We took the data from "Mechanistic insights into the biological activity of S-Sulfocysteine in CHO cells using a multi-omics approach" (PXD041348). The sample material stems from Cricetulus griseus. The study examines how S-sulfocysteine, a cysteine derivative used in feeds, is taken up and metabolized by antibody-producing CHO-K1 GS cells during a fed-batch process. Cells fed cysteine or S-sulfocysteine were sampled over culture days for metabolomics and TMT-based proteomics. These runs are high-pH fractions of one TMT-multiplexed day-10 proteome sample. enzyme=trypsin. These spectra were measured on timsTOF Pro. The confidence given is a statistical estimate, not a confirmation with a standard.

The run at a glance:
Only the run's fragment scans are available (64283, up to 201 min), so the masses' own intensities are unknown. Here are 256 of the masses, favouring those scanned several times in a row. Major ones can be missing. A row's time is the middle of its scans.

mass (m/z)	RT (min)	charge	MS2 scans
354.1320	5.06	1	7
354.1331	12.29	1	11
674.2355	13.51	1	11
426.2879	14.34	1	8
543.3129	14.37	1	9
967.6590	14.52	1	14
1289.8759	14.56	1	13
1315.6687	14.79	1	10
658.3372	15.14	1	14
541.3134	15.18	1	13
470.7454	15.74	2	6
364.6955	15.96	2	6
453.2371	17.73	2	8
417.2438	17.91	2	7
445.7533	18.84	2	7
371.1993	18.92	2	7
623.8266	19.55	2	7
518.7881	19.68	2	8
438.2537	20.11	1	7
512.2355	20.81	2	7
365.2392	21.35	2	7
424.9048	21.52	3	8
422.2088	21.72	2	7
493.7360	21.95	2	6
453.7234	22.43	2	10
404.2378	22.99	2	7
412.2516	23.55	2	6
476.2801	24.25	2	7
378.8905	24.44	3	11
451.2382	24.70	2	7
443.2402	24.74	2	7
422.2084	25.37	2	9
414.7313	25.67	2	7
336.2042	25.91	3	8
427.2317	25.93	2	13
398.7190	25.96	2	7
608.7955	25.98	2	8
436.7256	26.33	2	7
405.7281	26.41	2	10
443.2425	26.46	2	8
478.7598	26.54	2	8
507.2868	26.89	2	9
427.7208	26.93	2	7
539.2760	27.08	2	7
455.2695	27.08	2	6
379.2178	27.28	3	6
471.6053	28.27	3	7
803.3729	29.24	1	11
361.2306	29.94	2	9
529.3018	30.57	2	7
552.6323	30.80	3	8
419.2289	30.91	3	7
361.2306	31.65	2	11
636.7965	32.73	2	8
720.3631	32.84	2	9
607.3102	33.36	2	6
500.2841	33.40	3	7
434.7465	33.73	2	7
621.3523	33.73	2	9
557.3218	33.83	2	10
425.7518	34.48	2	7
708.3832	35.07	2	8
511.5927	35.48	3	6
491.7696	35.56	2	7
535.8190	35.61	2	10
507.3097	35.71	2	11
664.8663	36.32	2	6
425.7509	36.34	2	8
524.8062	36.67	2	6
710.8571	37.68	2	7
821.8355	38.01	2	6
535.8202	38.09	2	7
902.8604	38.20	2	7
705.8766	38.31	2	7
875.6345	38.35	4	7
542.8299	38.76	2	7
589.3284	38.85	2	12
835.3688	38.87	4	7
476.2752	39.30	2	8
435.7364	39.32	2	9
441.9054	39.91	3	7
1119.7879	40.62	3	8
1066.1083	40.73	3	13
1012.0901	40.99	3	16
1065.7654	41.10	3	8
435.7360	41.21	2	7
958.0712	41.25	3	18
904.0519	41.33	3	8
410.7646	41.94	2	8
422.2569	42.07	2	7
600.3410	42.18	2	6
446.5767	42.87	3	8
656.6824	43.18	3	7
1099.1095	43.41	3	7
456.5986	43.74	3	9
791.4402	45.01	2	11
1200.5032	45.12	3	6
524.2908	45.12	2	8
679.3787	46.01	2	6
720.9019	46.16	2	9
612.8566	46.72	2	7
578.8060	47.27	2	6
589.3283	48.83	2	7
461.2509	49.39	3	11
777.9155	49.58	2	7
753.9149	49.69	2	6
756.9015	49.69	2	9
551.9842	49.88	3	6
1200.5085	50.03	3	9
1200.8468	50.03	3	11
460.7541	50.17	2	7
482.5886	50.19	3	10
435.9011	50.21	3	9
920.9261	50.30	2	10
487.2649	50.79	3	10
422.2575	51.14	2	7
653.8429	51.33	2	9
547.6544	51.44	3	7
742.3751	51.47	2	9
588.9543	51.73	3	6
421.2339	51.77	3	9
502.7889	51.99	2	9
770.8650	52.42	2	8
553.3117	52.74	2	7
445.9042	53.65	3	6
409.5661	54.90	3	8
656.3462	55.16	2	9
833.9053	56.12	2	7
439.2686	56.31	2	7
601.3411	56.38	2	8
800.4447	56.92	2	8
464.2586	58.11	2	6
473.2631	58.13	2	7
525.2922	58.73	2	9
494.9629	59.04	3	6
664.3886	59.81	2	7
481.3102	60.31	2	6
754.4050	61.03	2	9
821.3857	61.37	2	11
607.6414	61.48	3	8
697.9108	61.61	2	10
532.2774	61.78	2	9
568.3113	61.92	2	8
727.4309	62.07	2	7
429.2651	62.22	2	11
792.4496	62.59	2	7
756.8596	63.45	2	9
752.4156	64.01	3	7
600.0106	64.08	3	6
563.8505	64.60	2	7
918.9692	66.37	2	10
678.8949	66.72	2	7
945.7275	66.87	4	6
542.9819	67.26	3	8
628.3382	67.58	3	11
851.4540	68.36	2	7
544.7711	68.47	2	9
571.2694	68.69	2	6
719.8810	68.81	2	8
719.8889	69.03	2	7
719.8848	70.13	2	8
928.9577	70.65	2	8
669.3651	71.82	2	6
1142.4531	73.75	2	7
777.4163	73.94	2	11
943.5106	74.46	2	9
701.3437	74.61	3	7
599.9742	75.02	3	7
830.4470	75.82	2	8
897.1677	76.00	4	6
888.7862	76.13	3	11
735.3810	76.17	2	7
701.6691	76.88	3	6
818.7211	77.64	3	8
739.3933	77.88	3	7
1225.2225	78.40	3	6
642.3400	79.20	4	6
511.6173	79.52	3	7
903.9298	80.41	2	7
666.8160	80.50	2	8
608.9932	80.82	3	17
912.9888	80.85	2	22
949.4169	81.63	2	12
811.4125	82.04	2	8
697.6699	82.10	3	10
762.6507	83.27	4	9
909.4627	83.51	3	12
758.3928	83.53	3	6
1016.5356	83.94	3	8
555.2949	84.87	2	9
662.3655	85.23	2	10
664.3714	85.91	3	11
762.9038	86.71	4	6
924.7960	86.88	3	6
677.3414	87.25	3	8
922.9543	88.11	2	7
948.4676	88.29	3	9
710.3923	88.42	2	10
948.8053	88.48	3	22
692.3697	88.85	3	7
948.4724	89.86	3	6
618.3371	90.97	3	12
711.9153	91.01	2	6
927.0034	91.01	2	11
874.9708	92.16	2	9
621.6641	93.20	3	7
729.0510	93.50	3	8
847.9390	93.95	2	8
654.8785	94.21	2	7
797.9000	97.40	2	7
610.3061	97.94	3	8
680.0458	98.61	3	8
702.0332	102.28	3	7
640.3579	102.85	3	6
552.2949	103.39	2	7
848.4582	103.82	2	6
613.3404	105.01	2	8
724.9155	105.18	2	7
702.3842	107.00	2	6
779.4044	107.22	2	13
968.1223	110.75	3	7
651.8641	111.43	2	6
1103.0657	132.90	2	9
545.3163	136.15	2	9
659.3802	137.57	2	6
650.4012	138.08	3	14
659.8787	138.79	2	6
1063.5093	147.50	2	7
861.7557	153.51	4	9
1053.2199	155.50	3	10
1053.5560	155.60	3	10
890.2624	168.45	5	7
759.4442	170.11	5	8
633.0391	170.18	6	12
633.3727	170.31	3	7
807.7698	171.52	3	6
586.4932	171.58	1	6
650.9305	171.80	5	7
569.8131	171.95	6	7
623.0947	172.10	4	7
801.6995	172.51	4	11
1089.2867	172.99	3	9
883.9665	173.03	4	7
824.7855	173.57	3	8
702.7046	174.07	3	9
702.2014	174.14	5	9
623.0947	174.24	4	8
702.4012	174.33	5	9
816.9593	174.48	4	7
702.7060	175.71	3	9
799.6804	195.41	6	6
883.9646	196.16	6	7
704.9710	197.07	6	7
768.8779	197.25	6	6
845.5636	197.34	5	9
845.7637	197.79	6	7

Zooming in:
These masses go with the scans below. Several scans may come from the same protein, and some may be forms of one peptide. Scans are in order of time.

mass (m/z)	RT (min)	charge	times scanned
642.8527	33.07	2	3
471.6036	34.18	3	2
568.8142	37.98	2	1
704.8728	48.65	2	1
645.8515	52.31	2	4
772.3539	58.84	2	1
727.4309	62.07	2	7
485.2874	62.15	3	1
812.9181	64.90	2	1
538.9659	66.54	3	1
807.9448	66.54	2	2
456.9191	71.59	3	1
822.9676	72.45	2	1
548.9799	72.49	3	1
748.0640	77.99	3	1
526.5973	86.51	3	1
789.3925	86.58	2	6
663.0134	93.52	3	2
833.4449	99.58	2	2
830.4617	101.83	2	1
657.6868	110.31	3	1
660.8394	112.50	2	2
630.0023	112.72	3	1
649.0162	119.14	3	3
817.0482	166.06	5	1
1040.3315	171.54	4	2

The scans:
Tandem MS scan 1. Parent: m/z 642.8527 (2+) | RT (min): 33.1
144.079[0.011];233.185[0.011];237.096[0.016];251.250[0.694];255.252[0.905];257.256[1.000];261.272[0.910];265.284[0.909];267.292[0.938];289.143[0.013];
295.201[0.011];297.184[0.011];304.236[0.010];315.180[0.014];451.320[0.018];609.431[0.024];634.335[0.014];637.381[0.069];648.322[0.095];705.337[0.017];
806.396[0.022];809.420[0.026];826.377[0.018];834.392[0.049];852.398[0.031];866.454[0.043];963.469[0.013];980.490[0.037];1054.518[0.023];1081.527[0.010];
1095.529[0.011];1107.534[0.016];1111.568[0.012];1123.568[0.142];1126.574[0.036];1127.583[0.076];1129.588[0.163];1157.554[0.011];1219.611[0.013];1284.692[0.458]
Proposed peptide: (+304.21)-NGGDGEK(+304.21) [90%]
Matched peaks:
y1: 451.320
y3: 637.381
y5: 809.420
y6: 866.454
b4: 648.322
b5: 705.337
b6: 834.392
a6: 806.396
precursor-NH3^2: 634.335
precursor: 1284.692

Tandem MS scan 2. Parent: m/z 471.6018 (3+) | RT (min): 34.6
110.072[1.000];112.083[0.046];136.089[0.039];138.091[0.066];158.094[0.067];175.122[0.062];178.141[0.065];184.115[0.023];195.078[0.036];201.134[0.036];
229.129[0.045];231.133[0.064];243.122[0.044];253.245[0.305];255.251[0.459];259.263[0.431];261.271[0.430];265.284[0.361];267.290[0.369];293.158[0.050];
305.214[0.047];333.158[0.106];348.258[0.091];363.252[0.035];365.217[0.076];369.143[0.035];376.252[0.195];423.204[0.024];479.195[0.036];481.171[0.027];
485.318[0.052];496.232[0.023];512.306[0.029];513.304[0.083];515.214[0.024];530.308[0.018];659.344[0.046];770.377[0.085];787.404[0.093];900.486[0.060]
Proposed peptide: (+304.21)-AHIQEQQVR [99%]
Matched peaks:
y1: 175.122
y4: 530.308
y5: 659.344
y6: 787.404
y7: 900.486
b1: 376.252
b2: 513.304
y1-NH3: 158.094
y6-NH3: 770.377
a1: 348.258
a2: 485.318
imm(H): 110.072
whole tag: 305.214

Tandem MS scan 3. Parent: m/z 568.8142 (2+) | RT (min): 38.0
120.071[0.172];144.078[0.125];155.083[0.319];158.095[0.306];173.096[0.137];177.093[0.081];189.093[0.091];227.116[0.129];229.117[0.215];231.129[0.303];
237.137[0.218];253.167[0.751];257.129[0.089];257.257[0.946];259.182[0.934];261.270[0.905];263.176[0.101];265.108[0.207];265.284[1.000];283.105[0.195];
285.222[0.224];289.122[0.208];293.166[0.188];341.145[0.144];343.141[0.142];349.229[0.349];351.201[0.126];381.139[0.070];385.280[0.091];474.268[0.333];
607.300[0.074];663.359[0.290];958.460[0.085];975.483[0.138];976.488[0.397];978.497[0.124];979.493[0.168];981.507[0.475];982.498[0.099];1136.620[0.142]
Proposed peptide: unknown

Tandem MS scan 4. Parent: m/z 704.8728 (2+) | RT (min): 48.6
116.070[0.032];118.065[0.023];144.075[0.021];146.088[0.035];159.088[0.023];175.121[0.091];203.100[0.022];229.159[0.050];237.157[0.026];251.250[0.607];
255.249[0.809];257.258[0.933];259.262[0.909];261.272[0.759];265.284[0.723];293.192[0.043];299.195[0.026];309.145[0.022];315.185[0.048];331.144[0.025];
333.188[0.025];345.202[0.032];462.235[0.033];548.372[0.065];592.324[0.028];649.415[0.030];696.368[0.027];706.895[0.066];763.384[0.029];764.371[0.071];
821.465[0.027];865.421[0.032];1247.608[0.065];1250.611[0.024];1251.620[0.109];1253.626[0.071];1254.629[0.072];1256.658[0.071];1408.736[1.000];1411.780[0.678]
Proposed peptide: (+304.21)-AQQISDEASR [35%]; else none of these [65%]
Matched peaks:
y1: 175.121
y3: 333.188
y4: 462.235
precursor-NH3^2: 696.368
precursor: 1408.736

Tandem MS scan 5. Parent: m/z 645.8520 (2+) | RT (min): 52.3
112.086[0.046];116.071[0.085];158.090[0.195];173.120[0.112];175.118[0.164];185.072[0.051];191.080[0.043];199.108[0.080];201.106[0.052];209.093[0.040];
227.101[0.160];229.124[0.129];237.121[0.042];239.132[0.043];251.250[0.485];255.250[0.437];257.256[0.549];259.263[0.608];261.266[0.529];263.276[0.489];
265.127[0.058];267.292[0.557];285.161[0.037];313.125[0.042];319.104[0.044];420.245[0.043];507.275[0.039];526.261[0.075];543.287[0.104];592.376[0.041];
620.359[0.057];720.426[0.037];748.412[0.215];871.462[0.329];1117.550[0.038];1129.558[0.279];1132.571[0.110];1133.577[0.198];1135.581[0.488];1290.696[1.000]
Proposed peptide: (+304.21)-DSLQPEAAR [99%]
Matched peaks:
y1: 175.118
y5: 543.287
y8: 871.462
b1: 420.245
b2: 507.275
b3: 620.359
b4: 748.412
y1-NH3: 158.090
y5-NH3: 526.261
precursor: 1290.696
imm(R-NH3): 112.086

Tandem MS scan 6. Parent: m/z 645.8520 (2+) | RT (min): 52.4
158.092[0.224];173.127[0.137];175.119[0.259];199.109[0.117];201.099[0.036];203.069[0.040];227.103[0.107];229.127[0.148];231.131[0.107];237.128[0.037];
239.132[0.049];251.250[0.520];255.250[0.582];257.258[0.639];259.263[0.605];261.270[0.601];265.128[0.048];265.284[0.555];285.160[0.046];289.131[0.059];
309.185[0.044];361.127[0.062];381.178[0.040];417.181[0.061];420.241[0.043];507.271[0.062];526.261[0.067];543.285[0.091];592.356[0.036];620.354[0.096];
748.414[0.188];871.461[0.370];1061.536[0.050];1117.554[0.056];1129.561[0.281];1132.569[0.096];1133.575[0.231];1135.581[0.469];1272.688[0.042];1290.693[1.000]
Same precursor as scan 5 and at about the same time. Recurring here: scan 5's b1, b2, b3, b4, y1, y5 and y8.
Proposed peptide: (+304.21)-DSLQPEAAR [99%]
Matched peaks:
y1: 175.119
y5: 543.285
y8: 871.461
b1: 420.241
b2: 507.271
b3: 620.354
b4: 748.414
y1-NH3: 158.092
y2-NH3: 229.127
y5-NH3: 526.261
a3: 592.356
precursor: 1290.693

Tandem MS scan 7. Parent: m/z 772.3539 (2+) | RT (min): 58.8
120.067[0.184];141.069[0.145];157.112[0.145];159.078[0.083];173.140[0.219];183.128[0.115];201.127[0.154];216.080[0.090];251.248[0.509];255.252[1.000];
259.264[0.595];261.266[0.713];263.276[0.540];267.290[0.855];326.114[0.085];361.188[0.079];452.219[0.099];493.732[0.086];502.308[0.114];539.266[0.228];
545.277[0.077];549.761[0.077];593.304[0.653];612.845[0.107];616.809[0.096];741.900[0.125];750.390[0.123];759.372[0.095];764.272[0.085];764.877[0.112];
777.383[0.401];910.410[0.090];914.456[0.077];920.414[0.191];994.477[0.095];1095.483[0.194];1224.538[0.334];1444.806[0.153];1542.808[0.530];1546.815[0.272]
Proposed peptide: (+304.21)-C(+57.02)QPSC(+57.02)TGEVTT [99%]
Matched peaks:
y1: 120.067
b2: 593.304
b4: 777.383
b7: 1095.483
b8: 1224.538
b4-H2O: 759.372

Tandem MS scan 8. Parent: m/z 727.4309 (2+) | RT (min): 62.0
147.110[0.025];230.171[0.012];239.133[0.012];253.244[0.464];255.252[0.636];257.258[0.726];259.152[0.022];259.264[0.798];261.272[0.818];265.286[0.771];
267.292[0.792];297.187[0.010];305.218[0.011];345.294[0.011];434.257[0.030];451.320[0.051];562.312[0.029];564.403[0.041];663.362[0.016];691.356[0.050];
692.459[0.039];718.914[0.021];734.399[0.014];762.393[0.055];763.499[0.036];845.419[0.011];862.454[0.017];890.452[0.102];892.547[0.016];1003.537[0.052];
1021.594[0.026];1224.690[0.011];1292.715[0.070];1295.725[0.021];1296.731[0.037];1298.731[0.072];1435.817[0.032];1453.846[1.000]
Proposed peptide: (+304.21)-EQEAQIK(+304.21) [90%]
Matched peaks:
y1: 451.320
y2: 564.403
y3: 692.459
y4: 763.499
y5: 892.547
b1: 434.257
b2: 562.312
b3: 691.356
b4: 762.393
b5: 890.452
b6: 1003.537
a3: 663.362
a4: 734.399
a5: 862.454
precursor-NH3^2: 718.914
precursor: 1453.846

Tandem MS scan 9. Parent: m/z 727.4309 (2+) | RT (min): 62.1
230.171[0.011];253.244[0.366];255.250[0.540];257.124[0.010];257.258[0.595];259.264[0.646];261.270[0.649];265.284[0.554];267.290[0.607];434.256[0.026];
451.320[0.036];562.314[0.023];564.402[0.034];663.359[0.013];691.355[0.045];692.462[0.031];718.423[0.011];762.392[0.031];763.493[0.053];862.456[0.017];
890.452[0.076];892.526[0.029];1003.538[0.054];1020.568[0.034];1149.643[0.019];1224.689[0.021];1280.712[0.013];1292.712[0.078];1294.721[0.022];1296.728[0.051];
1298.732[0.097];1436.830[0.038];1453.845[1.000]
The same precursor as scan 8 and at about the same time. The peaks in common include that scan's b3, b4, b5, b6, y1, y2, y3 and y4.
Proposed peptide: (+304.21)-EQEAQIK(+304.21) [90%]
Matched peaks:
y1: 451.320
y2: 564.402
y3: 692.462
y4: 763.493
b1: 434.256
b2: 562.314
b3: 691.355
b4: 762.392
b5: 890.452
b6: 1003.538
a3: 663.359
a5: 862.456
precursor-H2O^2: 718.423
precursor: 1453.845

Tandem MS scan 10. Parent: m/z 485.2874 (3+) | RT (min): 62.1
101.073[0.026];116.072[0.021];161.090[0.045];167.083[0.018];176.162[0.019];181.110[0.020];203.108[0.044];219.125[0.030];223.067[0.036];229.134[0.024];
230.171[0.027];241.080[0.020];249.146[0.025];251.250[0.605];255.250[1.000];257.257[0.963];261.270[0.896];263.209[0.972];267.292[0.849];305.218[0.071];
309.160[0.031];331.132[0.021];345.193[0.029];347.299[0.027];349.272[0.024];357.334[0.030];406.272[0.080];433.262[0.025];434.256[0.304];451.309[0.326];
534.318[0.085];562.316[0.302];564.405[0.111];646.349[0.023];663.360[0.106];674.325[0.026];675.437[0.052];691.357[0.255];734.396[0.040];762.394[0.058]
Same neutral mass as scan 8, in a different charge state and at about the same time. The peaks in common include scan 8's b1, b2, b3, b4 and y2.
Proposed peptide: (+304.21)-EQEAQIK(+304.21) [98%]
Matched peaks:
y2: 564.405
b1: 434.256
b2: 562.316
b3: 691.357
b4: 762.394
y3-NH3: 675.437
b3-NH3: 674.325
a2: 534.318
a3: 663.360
a4: 734.396

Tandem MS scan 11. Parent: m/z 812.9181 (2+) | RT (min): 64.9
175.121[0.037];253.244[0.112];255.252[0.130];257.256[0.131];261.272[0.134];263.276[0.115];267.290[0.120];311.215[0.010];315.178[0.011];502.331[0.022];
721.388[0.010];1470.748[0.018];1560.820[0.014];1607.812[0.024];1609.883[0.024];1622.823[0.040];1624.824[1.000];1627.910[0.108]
Proposed peptide: (+304.21)-SQAEQC(+57.02)DTLIR [60%]; else none of these [40%]
Matched peaks:
y1: 175.121
y4: 502.331
precursor: 1624.824

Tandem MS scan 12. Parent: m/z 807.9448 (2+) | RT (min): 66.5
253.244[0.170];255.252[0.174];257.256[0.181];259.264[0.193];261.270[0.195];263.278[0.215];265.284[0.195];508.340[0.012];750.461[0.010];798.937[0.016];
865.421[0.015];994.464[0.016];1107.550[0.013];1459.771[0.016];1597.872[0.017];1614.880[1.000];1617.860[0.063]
Proposed peptide: (+304.21)-DTASGEEIGK(+304.21) [90%]
Matched peaks:
y2: 508.340
y4: 750.461
b6: 865.421
b7: 994.464
b8: 1107.550
precursor-H2O^2: 798.937
precursor: 1614.880

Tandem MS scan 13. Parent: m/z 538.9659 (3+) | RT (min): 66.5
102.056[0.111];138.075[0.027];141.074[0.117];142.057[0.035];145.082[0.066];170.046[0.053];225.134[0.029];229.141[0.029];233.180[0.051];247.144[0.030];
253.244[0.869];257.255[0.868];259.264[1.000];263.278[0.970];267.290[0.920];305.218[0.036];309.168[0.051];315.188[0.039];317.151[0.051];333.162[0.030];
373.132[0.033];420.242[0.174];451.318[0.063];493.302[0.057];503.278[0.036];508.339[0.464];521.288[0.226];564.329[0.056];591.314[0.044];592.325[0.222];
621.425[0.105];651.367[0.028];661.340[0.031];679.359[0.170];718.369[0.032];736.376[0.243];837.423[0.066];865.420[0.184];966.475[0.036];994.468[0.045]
Same neutral mass as scan 12, in a different charge state and at about the same time. Recurring here: that scan's b6, b7 and y2.
Proposed peptide: (+304.21)-DTASGEEIGK(+304.21) [99%]
Matched peaks:
y1: 451.318
y2: 508.339
y3: 621.425
b1: 420.242
b2: 521.288
b3: 592.325
b4: 679.359
b5: 736.376
b6: 865.420
b7: 994.468
b2-H2O: 503.278
b4-H2O: 661.340
b5-H2O: 718.369
a2: 493.302
a3: 564.329
a6: 837.423
imm(E): 102.056

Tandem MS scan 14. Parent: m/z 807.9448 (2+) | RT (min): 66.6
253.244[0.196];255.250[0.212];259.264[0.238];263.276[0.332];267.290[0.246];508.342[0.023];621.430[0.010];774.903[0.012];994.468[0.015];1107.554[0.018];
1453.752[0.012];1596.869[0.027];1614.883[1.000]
Same precursor as scan 12 and at about the same time. Shared peaks include that scan's b7, b8 and y2.
Proposed peptide: (+304.21)-DTASGEEIGK(+304.21) [60%]; else none of these [40%]
Matched peaks:
y2: 508.342
y3: 621.430
b7: 994.468
b8: 1107.554
precursor: 1614.883

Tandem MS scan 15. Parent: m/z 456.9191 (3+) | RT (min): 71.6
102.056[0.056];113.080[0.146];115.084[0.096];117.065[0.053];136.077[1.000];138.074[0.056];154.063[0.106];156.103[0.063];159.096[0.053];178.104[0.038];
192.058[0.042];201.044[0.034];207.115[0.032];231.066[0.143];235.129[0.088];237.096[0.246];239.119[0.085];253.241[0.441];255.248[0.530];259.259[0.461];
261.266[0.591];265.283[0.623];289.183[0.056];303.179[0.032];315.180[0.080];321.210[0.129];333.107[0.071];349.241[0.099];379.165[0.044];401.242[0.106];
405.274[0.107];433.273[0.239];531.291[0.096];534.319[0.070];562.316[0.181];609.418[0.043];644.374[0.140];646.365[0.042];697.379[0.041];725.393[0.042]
Proposed peptide: (+304.21)-QEYLEVQR [98%]
Matched peaks:
y2: 303.179
y4: 531.291
y5: 644.374
b1: 433.273
b2: 562.316
a1: 405.274
a2: 534.319
a3: 697.379
imm(E): 102.056
imm(Y): 136.077

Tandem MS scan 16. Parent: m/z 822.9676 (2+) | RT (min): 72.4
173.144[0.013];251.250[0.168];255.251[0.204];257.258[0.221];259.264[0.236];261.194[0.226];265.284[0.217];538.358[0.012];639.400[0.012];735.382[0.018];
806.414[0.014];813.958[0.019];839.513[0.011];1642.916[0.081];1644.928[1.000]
Proposed peptide: (+304.21)-TAEEASITSK(+304.21) [90%]
Matched peaks:
y2: 538.358
y3: 639.400
y5: 839.513
b4: 735.382
b5: 806.414
precursor-H2O^2: 813.958
precursor: 1644.928

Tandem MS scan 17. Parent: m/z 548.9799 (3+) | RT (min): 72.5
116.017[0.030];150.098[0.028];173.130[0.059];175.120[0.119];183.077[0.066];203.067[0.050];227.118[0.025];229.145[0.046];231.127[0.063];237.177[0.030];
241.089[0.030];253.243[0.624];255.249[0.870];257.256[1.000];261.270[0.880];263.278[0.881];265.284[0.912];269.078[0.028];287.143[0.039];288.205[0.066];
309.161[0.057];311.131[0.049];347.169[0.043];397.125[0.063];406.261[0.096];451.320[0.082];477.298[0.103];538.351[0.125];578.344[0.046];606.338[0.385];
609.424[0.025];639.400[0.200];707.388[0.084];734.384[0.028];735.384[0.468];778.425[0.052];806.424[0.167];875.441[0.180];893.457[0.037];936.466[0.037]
The same neutral mass as scan 16, at another charge and at about the same time. Shared peaks include that scan's b4, b5, y2 and y3.
Proposed peptide: (+304.21)-TAEEASITSK(+304.21) [99%]
Matched peaks:
y1: 451.320
y2: 538.351
y3: 639.400
b1: 406.261
b2: 477.298
b3: 606.338
b4: 735.384
b5: 806.424
b6: 893.457
b6-H2O: 875.441
a3: 578.344
a4: 707.388
a5: 778.425

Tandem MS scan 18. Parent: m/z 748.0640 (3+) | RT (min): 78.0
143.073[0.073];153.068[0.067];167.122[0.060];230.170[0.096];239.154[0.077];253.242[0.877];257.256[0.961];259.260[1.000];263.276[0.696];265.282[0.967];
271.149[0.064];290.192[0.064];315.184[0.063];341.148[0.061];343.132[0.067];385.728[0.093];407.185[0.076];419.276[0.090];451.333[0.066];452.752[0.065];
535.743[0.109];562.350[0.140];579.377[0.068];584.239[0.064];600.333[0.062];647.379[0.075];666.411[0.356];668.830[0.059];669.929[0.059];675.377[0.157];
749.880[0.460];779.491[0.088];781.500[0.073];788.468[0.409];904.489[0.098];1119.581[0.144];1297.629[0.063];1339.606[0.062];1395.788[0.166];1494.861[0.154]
Proposed peptide: (+304.21)-NQQLDSENTELSQK(+304.21) [90%]
Matched peaks:
y2: 579.377
y2^2: 290.192
y3: 666.411
y4: 779.491
b3: 675.377
b4: 788.468
b7: 1119.581
y2-NH3: 562.350
a3: 647.379

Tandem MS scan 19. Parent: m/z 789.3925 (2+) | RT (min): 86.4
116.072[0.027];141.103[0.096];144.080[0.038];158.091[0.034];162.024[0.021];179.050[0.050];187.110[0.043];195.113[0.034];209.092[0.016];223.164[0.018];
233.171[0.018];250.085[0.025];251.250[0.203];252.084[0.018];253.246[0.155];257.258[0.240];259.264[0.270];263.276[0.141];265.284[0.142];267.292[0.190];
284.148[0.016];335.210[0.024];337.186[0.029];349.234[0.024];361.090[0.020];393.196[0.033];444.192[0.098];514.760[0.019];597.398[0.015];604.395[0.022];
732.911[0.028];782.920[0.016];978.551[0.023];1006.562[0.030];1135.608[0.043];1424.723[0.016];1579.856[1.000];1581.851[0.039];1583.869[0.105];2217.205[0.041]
Proposed peptide: (+304.21)-GLQVESSEPPAC(+57.02) [90%]
Matched peaks:
y1: 179.050
y2: 250.085
y4: 444.192

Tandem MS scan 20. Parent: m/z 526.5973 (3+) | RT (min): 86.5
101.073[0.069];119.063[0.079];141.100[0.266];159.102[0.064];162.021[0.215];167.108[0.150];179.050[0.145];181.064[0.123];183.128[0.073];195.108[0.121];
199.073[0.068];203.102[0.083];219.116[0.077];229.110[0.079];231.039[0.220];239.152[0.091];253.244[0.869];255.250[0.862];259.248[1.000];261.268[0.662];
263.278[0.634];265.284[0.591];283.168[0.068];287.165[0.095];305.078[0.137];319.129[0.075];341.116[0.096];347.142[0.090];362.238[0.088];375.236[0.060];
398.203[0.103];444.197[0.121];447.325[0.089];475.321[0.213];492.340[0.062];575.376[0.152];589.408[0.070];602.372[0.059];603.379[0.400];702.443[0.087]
Proposed peptide: (+304.21)-GLQVESSEPPAC(+57.02) [99%]
Matched peaks:
y1: 179.050
y3: 347.142
y4: 444.197
b1: 362.238
b2: 475.321
b3: 603.379
b4: 702.443
a2: 447.325
a3: 575.376
imm(Q): 101.073

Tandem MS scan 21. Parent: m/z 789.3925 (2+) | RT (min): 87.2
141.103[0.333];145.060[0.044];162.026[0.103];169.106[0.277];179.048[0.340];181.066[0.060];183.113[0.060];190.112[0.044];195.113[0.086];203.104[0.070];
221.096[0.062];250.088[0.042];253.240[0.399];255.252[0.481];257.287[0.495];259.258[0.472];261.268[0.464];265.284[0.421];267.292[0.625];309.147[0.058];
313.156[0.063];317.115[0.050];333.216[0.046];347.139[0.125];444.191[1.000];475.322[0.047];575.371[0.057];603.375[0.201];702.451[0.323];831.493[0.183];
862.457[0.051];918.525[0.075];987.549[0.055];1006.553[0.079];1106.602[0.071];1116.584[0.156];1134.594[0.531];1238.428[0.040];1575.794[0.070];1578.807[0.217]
The same precursor as scan 19. Recurring here: scan 19's y1, y2 and y4.
Proposed peptide: (+304.21)-GLQVESSEPPAC(+57.02) [99%]
Matched peaks:
y1: 179.048
y2: 250.088
y3: 347.139
y4: 444.191
b2: 475.322
b3: 603.375
b4: 702.451
b5: 831.493
b6: 918.525
b8: 1134.594
b7-H2O: 987.549
b8-H2O: 1116.584
a8: 1106.602

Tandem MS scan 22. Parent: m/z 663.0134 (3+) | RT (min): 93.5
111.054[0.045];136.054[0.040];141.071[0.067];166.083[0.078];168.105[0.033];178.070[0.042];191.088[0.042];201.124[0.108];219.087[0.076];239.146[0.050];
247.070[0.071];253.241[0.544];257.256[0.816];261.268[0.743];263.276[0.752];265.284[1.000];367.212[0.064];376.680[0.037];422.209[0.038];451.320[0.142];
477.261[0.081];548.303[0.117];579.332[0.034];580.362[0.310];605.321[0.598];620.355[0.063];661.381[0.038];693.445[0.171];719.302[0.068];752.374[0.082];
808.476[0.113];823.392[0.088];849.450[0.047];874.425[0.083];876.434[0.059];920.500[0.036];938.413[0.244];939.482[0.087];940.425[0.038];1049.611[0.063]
Proposed peptide: (+304.21)-GDAGM(+15.99)ADIQDLEK(+304.21) [99%]
Matched peaks:
y1: 451.320
y2: 580.362
y3: 693.445
y4: 808.476
y6: 1049.611
b2: 477.261
b3: 548.303
b4: 605.321
b6: 823.392
b7: 938.413
b7-CH4SO: 874.425

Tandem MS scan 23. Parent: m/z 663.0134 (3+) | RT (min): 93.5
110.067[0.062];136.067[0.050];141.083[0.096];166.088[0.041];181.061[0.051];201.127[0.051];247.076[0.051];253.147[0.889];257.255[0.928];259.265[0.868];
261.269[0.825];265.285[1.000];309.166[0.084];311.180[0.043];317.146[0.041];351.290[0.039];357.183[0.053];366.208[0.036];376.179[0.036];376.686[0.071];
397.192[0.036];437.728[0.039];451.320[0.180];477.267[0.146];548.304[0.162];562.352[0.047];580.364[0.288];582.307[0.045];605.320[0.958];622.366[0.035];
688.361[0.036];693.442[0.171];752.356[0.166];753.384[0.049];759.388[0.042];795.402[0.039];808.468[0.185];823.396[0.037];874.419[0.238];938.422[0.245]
The same precursor as scan 22 and at about the same time. Shared peaks include that scan's b3, b4, b6, b7, y1, y2, y3 and y4.
Proposed peptide: (+304.21)-GDAGM(+15.99)ADIQDLEK(+304.21) [99%]
Matched peaks:
y1: 451.320
y2: 580.364
y3: 693.442
y4: 808.468
b2: 477.267
b3: 548.304
b4: 605.320
b5: 752.356
b6: 823.396
b7: 938.422
y2-H2O: 562.352
b5-CH4SO: 688.361
b7-CH4SO: 874.419
a6: 795.402

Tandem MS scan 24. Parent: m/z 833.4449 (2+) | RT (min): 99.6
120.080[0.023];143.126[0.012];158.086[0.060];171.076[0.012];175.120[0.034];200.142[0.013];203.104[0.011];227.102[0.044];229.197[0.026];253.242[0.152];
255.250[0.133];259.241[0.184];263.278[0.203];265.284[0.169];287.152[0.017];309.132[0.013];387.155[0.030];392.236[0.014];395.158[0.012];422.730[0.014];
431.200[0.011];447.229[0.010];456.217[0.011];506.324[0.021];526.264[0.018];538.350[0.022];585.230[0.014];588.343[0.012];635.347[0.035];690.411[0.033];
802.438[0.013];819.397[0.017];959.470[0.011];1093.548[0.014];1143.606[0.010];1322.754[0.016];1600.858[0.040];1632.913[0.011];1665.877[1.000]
Proposed peptide: (+304.21)-SAQVPEDELFAR [50%]; else none of these [50%]
Matched peaks:
y1: 175.120
y5: 635.347
b4: 690.411
precursor: 1665.877
imm(F): 120.080

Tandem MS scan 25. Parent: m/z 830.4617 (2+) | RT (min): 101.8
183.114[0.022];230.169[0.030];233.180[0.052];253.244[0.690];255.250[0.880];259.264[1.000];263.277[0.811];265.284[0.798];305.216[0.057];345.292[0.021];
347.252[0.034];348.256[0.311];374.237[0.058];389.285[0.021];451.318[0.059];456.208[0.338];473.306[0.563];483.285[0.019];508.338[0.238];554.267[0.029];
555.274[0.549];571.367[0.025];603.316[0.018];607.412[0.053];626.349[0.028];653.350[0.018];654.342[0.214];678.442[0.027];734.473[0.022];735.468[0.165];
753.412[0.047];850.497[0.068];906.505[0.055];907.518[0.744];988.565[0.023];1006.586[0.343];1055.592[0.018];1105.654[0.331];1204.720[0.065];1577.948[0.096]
Proposed peptide: (+304.21)-C(+47.98)VVVGDGAVGK(+304.21) [90%]
Matched peaks:
y1: 451.318
y2: 508.338
y3: 607.412
y4: 678.442
y5: 735.468
y6: 850.497
y7: 907.518
y8: 1006.586
y9: 1105.654
y10: 1204.720
b1: 456.208
b2: 555.274
b3: 654.342
b4: 753.412
y8-H2O: 988.565
a3: 626.349
whole tag: 305.216

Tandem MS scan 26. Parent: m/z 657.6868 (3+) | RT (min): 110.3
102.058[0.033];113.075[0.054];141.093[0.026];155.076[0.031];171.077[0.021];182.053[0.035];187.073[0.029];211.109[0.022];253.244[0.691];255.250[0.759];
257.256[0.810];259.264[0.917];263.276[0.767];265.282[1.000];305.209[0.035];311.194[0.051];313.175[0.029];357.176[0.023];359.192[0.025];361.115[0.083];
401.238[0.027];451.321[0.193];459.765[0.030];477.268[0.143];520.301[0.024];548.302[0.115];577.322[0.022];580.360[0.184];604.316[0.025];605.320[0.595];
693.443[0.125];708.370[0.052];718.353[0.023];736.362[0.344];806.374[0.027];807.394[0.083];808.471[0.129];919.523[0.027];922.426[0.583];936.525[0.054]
Compared with scan 22, this peptide measures about 15.98 Da lighter. Recurring here: scan 22's b2, b3, b4, y1, y2, y3 and y4. Shifted by that mass: that scan's b6 to 807.394, b7 to 922.426.
Proposed peptide: (+304.21)-GDAGMADIQDLEK(+304.21) [90%]
Matched peaks:
y1: 451.321
y2: 580.360
y3: 693.443
y4: 808.471
y5: 936.525
b2: 477.268
b3: 548.302
b4: 605.320
b5: 736.362
b6: 807.394
b7: 922.426
y5-H2O^2: 459.765
b5-H2O: 718.353
a3: 520.301
a4: 577.322
a5: 708.370
internal DIQ: 357.176

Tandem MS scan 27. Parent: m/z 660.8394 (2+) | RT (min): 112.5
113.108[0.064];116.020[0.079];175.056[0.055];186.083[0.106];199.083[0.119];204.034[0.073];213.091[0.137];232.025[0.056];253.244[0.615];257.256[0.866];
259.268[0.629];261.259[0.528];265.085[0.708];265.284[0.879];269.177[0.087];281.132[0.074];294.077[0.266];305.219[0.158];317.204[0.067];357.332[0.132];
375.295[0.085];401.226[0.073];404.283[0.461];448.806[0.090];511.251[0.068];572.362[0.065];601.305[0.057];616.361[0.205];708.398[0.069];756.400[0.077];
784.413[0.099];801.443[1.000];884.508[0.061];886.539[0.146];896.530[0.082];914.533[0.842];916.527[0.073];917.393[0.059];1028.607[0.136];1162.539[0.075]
Proposed peptide: none found

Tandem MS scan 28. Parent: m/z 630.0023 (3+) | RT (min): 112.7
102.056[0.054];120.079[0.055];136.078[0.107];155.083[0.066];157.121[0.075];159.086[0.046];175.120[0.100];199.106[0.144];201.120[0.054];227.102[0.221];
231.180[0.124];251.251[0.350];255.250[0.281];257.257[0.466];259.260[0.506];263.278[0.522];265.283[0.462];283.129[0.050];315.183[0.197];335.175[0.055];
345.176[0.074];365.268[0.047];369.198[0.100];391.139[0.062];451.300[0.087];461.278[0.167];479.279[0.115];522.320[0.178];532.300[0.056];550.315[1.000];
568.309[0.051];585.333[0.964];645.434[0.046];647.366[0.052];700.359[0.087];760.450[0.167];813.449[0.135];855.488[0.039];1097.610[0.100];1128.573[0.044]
Proposed peptide: (+304.21)-SSAPLAEDIDPELAR [99%]
Matched peaks:
y1: 175.120
y5: 585.333
y6: 700.359
y7: 813.449
y10: 1128.573
b2: 479.279
b3: 550.315
b4: 647.366
b5: 760.450
y5-NH3: 568.309
b3-H2O: 532.300
a3: 522.320
imm(E): 102.056

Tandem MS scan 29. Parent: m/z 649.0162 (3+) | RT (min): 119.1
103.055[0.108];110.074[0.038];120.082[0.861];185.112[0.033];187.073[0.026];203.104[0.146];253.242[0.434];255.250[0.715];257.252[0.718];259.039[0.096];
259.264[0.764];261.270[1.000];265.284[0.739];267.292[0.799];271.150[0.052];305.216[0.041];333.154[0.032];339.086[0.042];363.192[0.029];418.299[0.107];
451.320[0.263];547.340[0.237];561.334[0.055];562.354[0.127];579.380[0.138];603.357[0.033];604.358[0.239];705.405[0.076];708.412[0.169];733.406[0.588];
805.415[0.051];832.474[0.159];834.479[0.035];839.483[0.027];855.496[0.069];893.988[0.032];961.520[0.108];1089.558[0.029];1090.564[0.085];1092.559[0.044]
Proposed peptide: (+304.21)-LEGEVEEFEQK(+304.21) [99%]
Matched peaks:
y1: 451.320
y2: 579.380
y3: 708.412
y4: 855.496
b1: 418.299
b2: 547.340
b3: 604.358
b4: 733.406
b5: 832.474
b6: 961.520
b7: 1090.564
y2-NH3: 562.354
imm(F): 120.082
whole tag: 305.216

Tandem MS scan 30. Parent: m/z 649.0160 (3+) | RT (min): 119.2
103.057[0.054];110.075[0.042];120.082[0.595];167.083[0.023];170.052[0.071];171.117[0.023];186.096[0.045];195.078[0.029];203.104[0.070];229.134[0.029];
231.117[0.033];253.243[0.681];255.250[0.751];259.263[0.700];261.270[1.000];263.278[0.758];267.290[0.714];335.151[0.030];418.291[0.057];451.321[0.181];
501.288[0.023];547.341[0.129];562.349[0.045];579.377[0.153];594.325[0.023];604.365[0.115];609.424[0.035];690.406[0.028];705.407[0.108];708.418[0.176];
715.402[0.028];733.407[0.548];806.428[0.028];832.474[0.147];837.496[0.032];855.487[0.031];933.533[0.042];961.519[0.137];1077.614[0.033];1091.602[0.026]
The same precursor as scan 29 and at about the same time. Recurring here: scan 29's b3, b4, b5, b6, y1, y2, y3 and y4.
Proposed peptide: (+304.21)-LEGEVEEFEQK(+304.21) [99%]
Matched peaks:
y1: 451.321
y2: 579.377
y3: 708.418
y4: 855.487
b1: 418.291
b2: 547.341
b3: 604.365
b4: 733.407
b5: 832.474
b6: 961.519
y2-NH3: 562.349
y3-H2O: 690.406
b4-H2O: 715.402
a4: 705.407
imm(F): 120.082

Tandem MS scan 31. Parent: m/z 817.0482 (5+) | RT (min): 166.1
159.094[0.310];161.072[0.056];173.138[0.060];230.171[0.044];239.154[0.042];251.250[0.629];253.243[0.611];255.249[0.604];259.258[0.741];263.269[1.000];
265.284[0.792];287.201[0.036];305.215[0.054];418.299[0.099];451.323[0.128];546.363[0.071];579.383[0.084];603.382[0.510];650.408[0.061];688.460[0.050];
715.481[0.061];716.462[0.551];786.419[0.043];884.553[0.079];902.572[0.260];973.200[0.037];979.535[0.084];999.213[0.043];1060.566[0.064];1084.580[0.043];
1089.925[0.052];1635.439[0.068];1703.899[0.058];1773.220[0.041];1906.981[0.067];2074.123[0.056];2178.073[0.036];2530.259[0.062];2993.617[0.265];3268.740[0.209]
Proposed peptide: (+304.21)-IQVTVGEN(+0.98)MLMGLASATGVYLAALPMPGGIQIAGK(+304.21) [30%]; else (+304.21)-IQVTVGENMLMGLASATGVYLAALPMPGGIQIAGK(+304.21) via the M+1 peak [10%]; else (+304.21)-IQVTVGENMLMGLASATGVYLAALPMPGGIQ(+0.98)IAGK(+304.21) [10%]; else none of these [50%]
Deamidation and a 13C precursor both add about 1 Da.
Matched peaks under the best match:
y1: 451.323
y3: 579.383
b1: 418.299
b2: 546.363
b6: 902.572
b6-H2O: 884.553
whole tag: 305.215

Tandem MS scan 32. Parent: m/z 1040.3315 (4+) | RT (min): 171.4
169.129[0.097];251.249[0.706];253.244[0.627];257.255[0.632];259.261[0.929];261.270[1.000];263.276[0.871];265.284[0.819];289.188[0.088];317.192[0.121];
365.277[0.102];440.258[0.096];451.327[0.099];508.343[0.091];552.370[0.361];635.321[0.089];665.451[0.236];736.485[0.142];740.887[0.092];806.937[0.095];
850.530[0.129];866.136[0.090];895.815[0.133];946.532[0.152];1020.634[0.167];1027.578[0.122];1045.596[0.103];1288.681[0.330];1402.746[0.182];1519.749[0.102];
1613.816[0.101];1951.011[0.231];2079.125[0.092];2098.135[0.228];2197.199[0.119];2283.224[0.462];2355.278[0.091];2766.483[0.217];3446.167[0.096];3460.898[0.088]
Proposed peptide: no confident match

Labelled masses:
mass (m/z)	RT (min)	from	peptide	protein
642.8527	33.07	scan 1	(+304.21)-NGGDGEK(+304.21)	Usp9x
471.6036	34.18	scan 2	(+304.21)-AHIQEQQVR	Bst2
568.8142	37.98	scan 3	unlabelled	-
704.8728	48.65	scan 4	(+304.21)-AQQISDEASR (only a guess)	Usp9x, if the peptide is right
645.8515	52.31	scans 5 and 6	(+304.21)-DSLQPEAAR	Thimet oligopeptidase (G3HSM3)
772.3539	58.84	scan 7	(+304.21)-C(+57.02)QPSC(+57.02)TGEVTT	C2cd5
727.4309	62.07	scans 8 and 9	(+304.21)-EQEAQIK(+304.21)	Bst2
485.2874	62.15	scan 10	(+304.21)-EQEAQIK(+304.21)	Bst2
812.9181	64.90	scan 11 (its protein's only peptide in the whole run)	(+304.21)-SQAEQC(+57.02)DTLIR (uncertain)	Med24, if the peptide is right (rests on one peptide)
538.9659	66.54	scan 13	(+304.21)-DTASGEEIGK(+304.21)	Thimet oligopeptidase (G3HSM3)
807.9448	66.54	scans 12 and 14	(+304.21)-DTASGEEIGK(+304.21)	Thimet oligopeptidase (G3HSM3)
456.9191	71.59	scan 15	(+304.21)-QEYLEVQR	Hgs
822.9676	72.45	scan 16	(+304.21)-TAEEASITSK(+304.21)	Bst2
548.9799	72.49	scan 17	(+304.21)-TAEEASITSK(+304.21)	Bst2
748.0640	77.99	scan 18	(+304.21)-NQQLDSENTELSQK(+304.21)	Ninein (G3IDP3)
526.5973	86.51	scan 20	(+304.21)-GLQVESSEPPAC(+57.02)	Thimet oligopeptidase (G3HSM3)
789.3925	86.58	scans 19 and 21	(+304.21)-GLQVESSEPPAC(+57.02)	Thimet oligopeptidase (G3HSM3)
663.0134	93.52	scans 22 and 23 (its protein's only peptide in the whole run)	(+304.21)-GDAGM(+15.99)ADIQDLEK(+304.21)	Signal recognition particle receptor subunit beta (A0A9J7JXU9) (rests on one peptide)
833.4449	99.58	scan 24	(+304.21)-SAQVPEDELFAR (uncertain)	Usp9x, if the peptide is right
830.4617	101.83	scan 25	(+304.21)-C(+47.98)VVVGDGAVGK(+304.21)	Rho-related GTP-binding protein RhoG (A0A061IFC2)
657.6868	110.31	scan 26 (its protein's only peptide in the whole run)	(+304.21)-GDAGMADIQDLEK(+304.21)	Signal recognition particle receptor subunit beta (A0A9J7JXU9) (rests on one peptide)
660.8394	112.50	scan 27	unlabelled	-
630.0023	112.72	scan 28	(+304.21)-SSAPLAEDIDPELAR	Hgs
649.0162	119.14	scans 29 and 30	(+304.21)-LEGEVEEFEQK(+304.21)	Bst2
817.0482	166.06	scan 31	(+304.21)-IQVTVGEN(+0.98)MLMGLASATGVYLAALPMPGGIQIAGK(+304.21) (only a guess)	C2cd5, if the peptide is right
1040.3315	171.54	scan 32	unlabelled	-

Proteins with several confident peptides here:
- Scans 2, 8, 9, 10, 16, 17, 29 and 30: 4 peptides of Bone marrow stromal antigen 2 (Bst2, Q6WRU0). These scans cover residues 119-125, 143-151, 155-165 and 171-180 of its 203 residues.
- Scans 5, 6, 12, 13, 19, 20 and 21: 3 peptides of Thimet oligopeptidase (I79_013857, G3HSM3). These scans cover residues 132-140, 401-410 and 676-687 of its 687 residues. Scan 14 may belong here too.
- Scans 15 and 28: 2 peptides of Hepatocyte growth factor-regulated tyrosine kinase substrate (Hgs, G3GX75). These scans cover residues 314-328 and 521-528 of its 776 residues.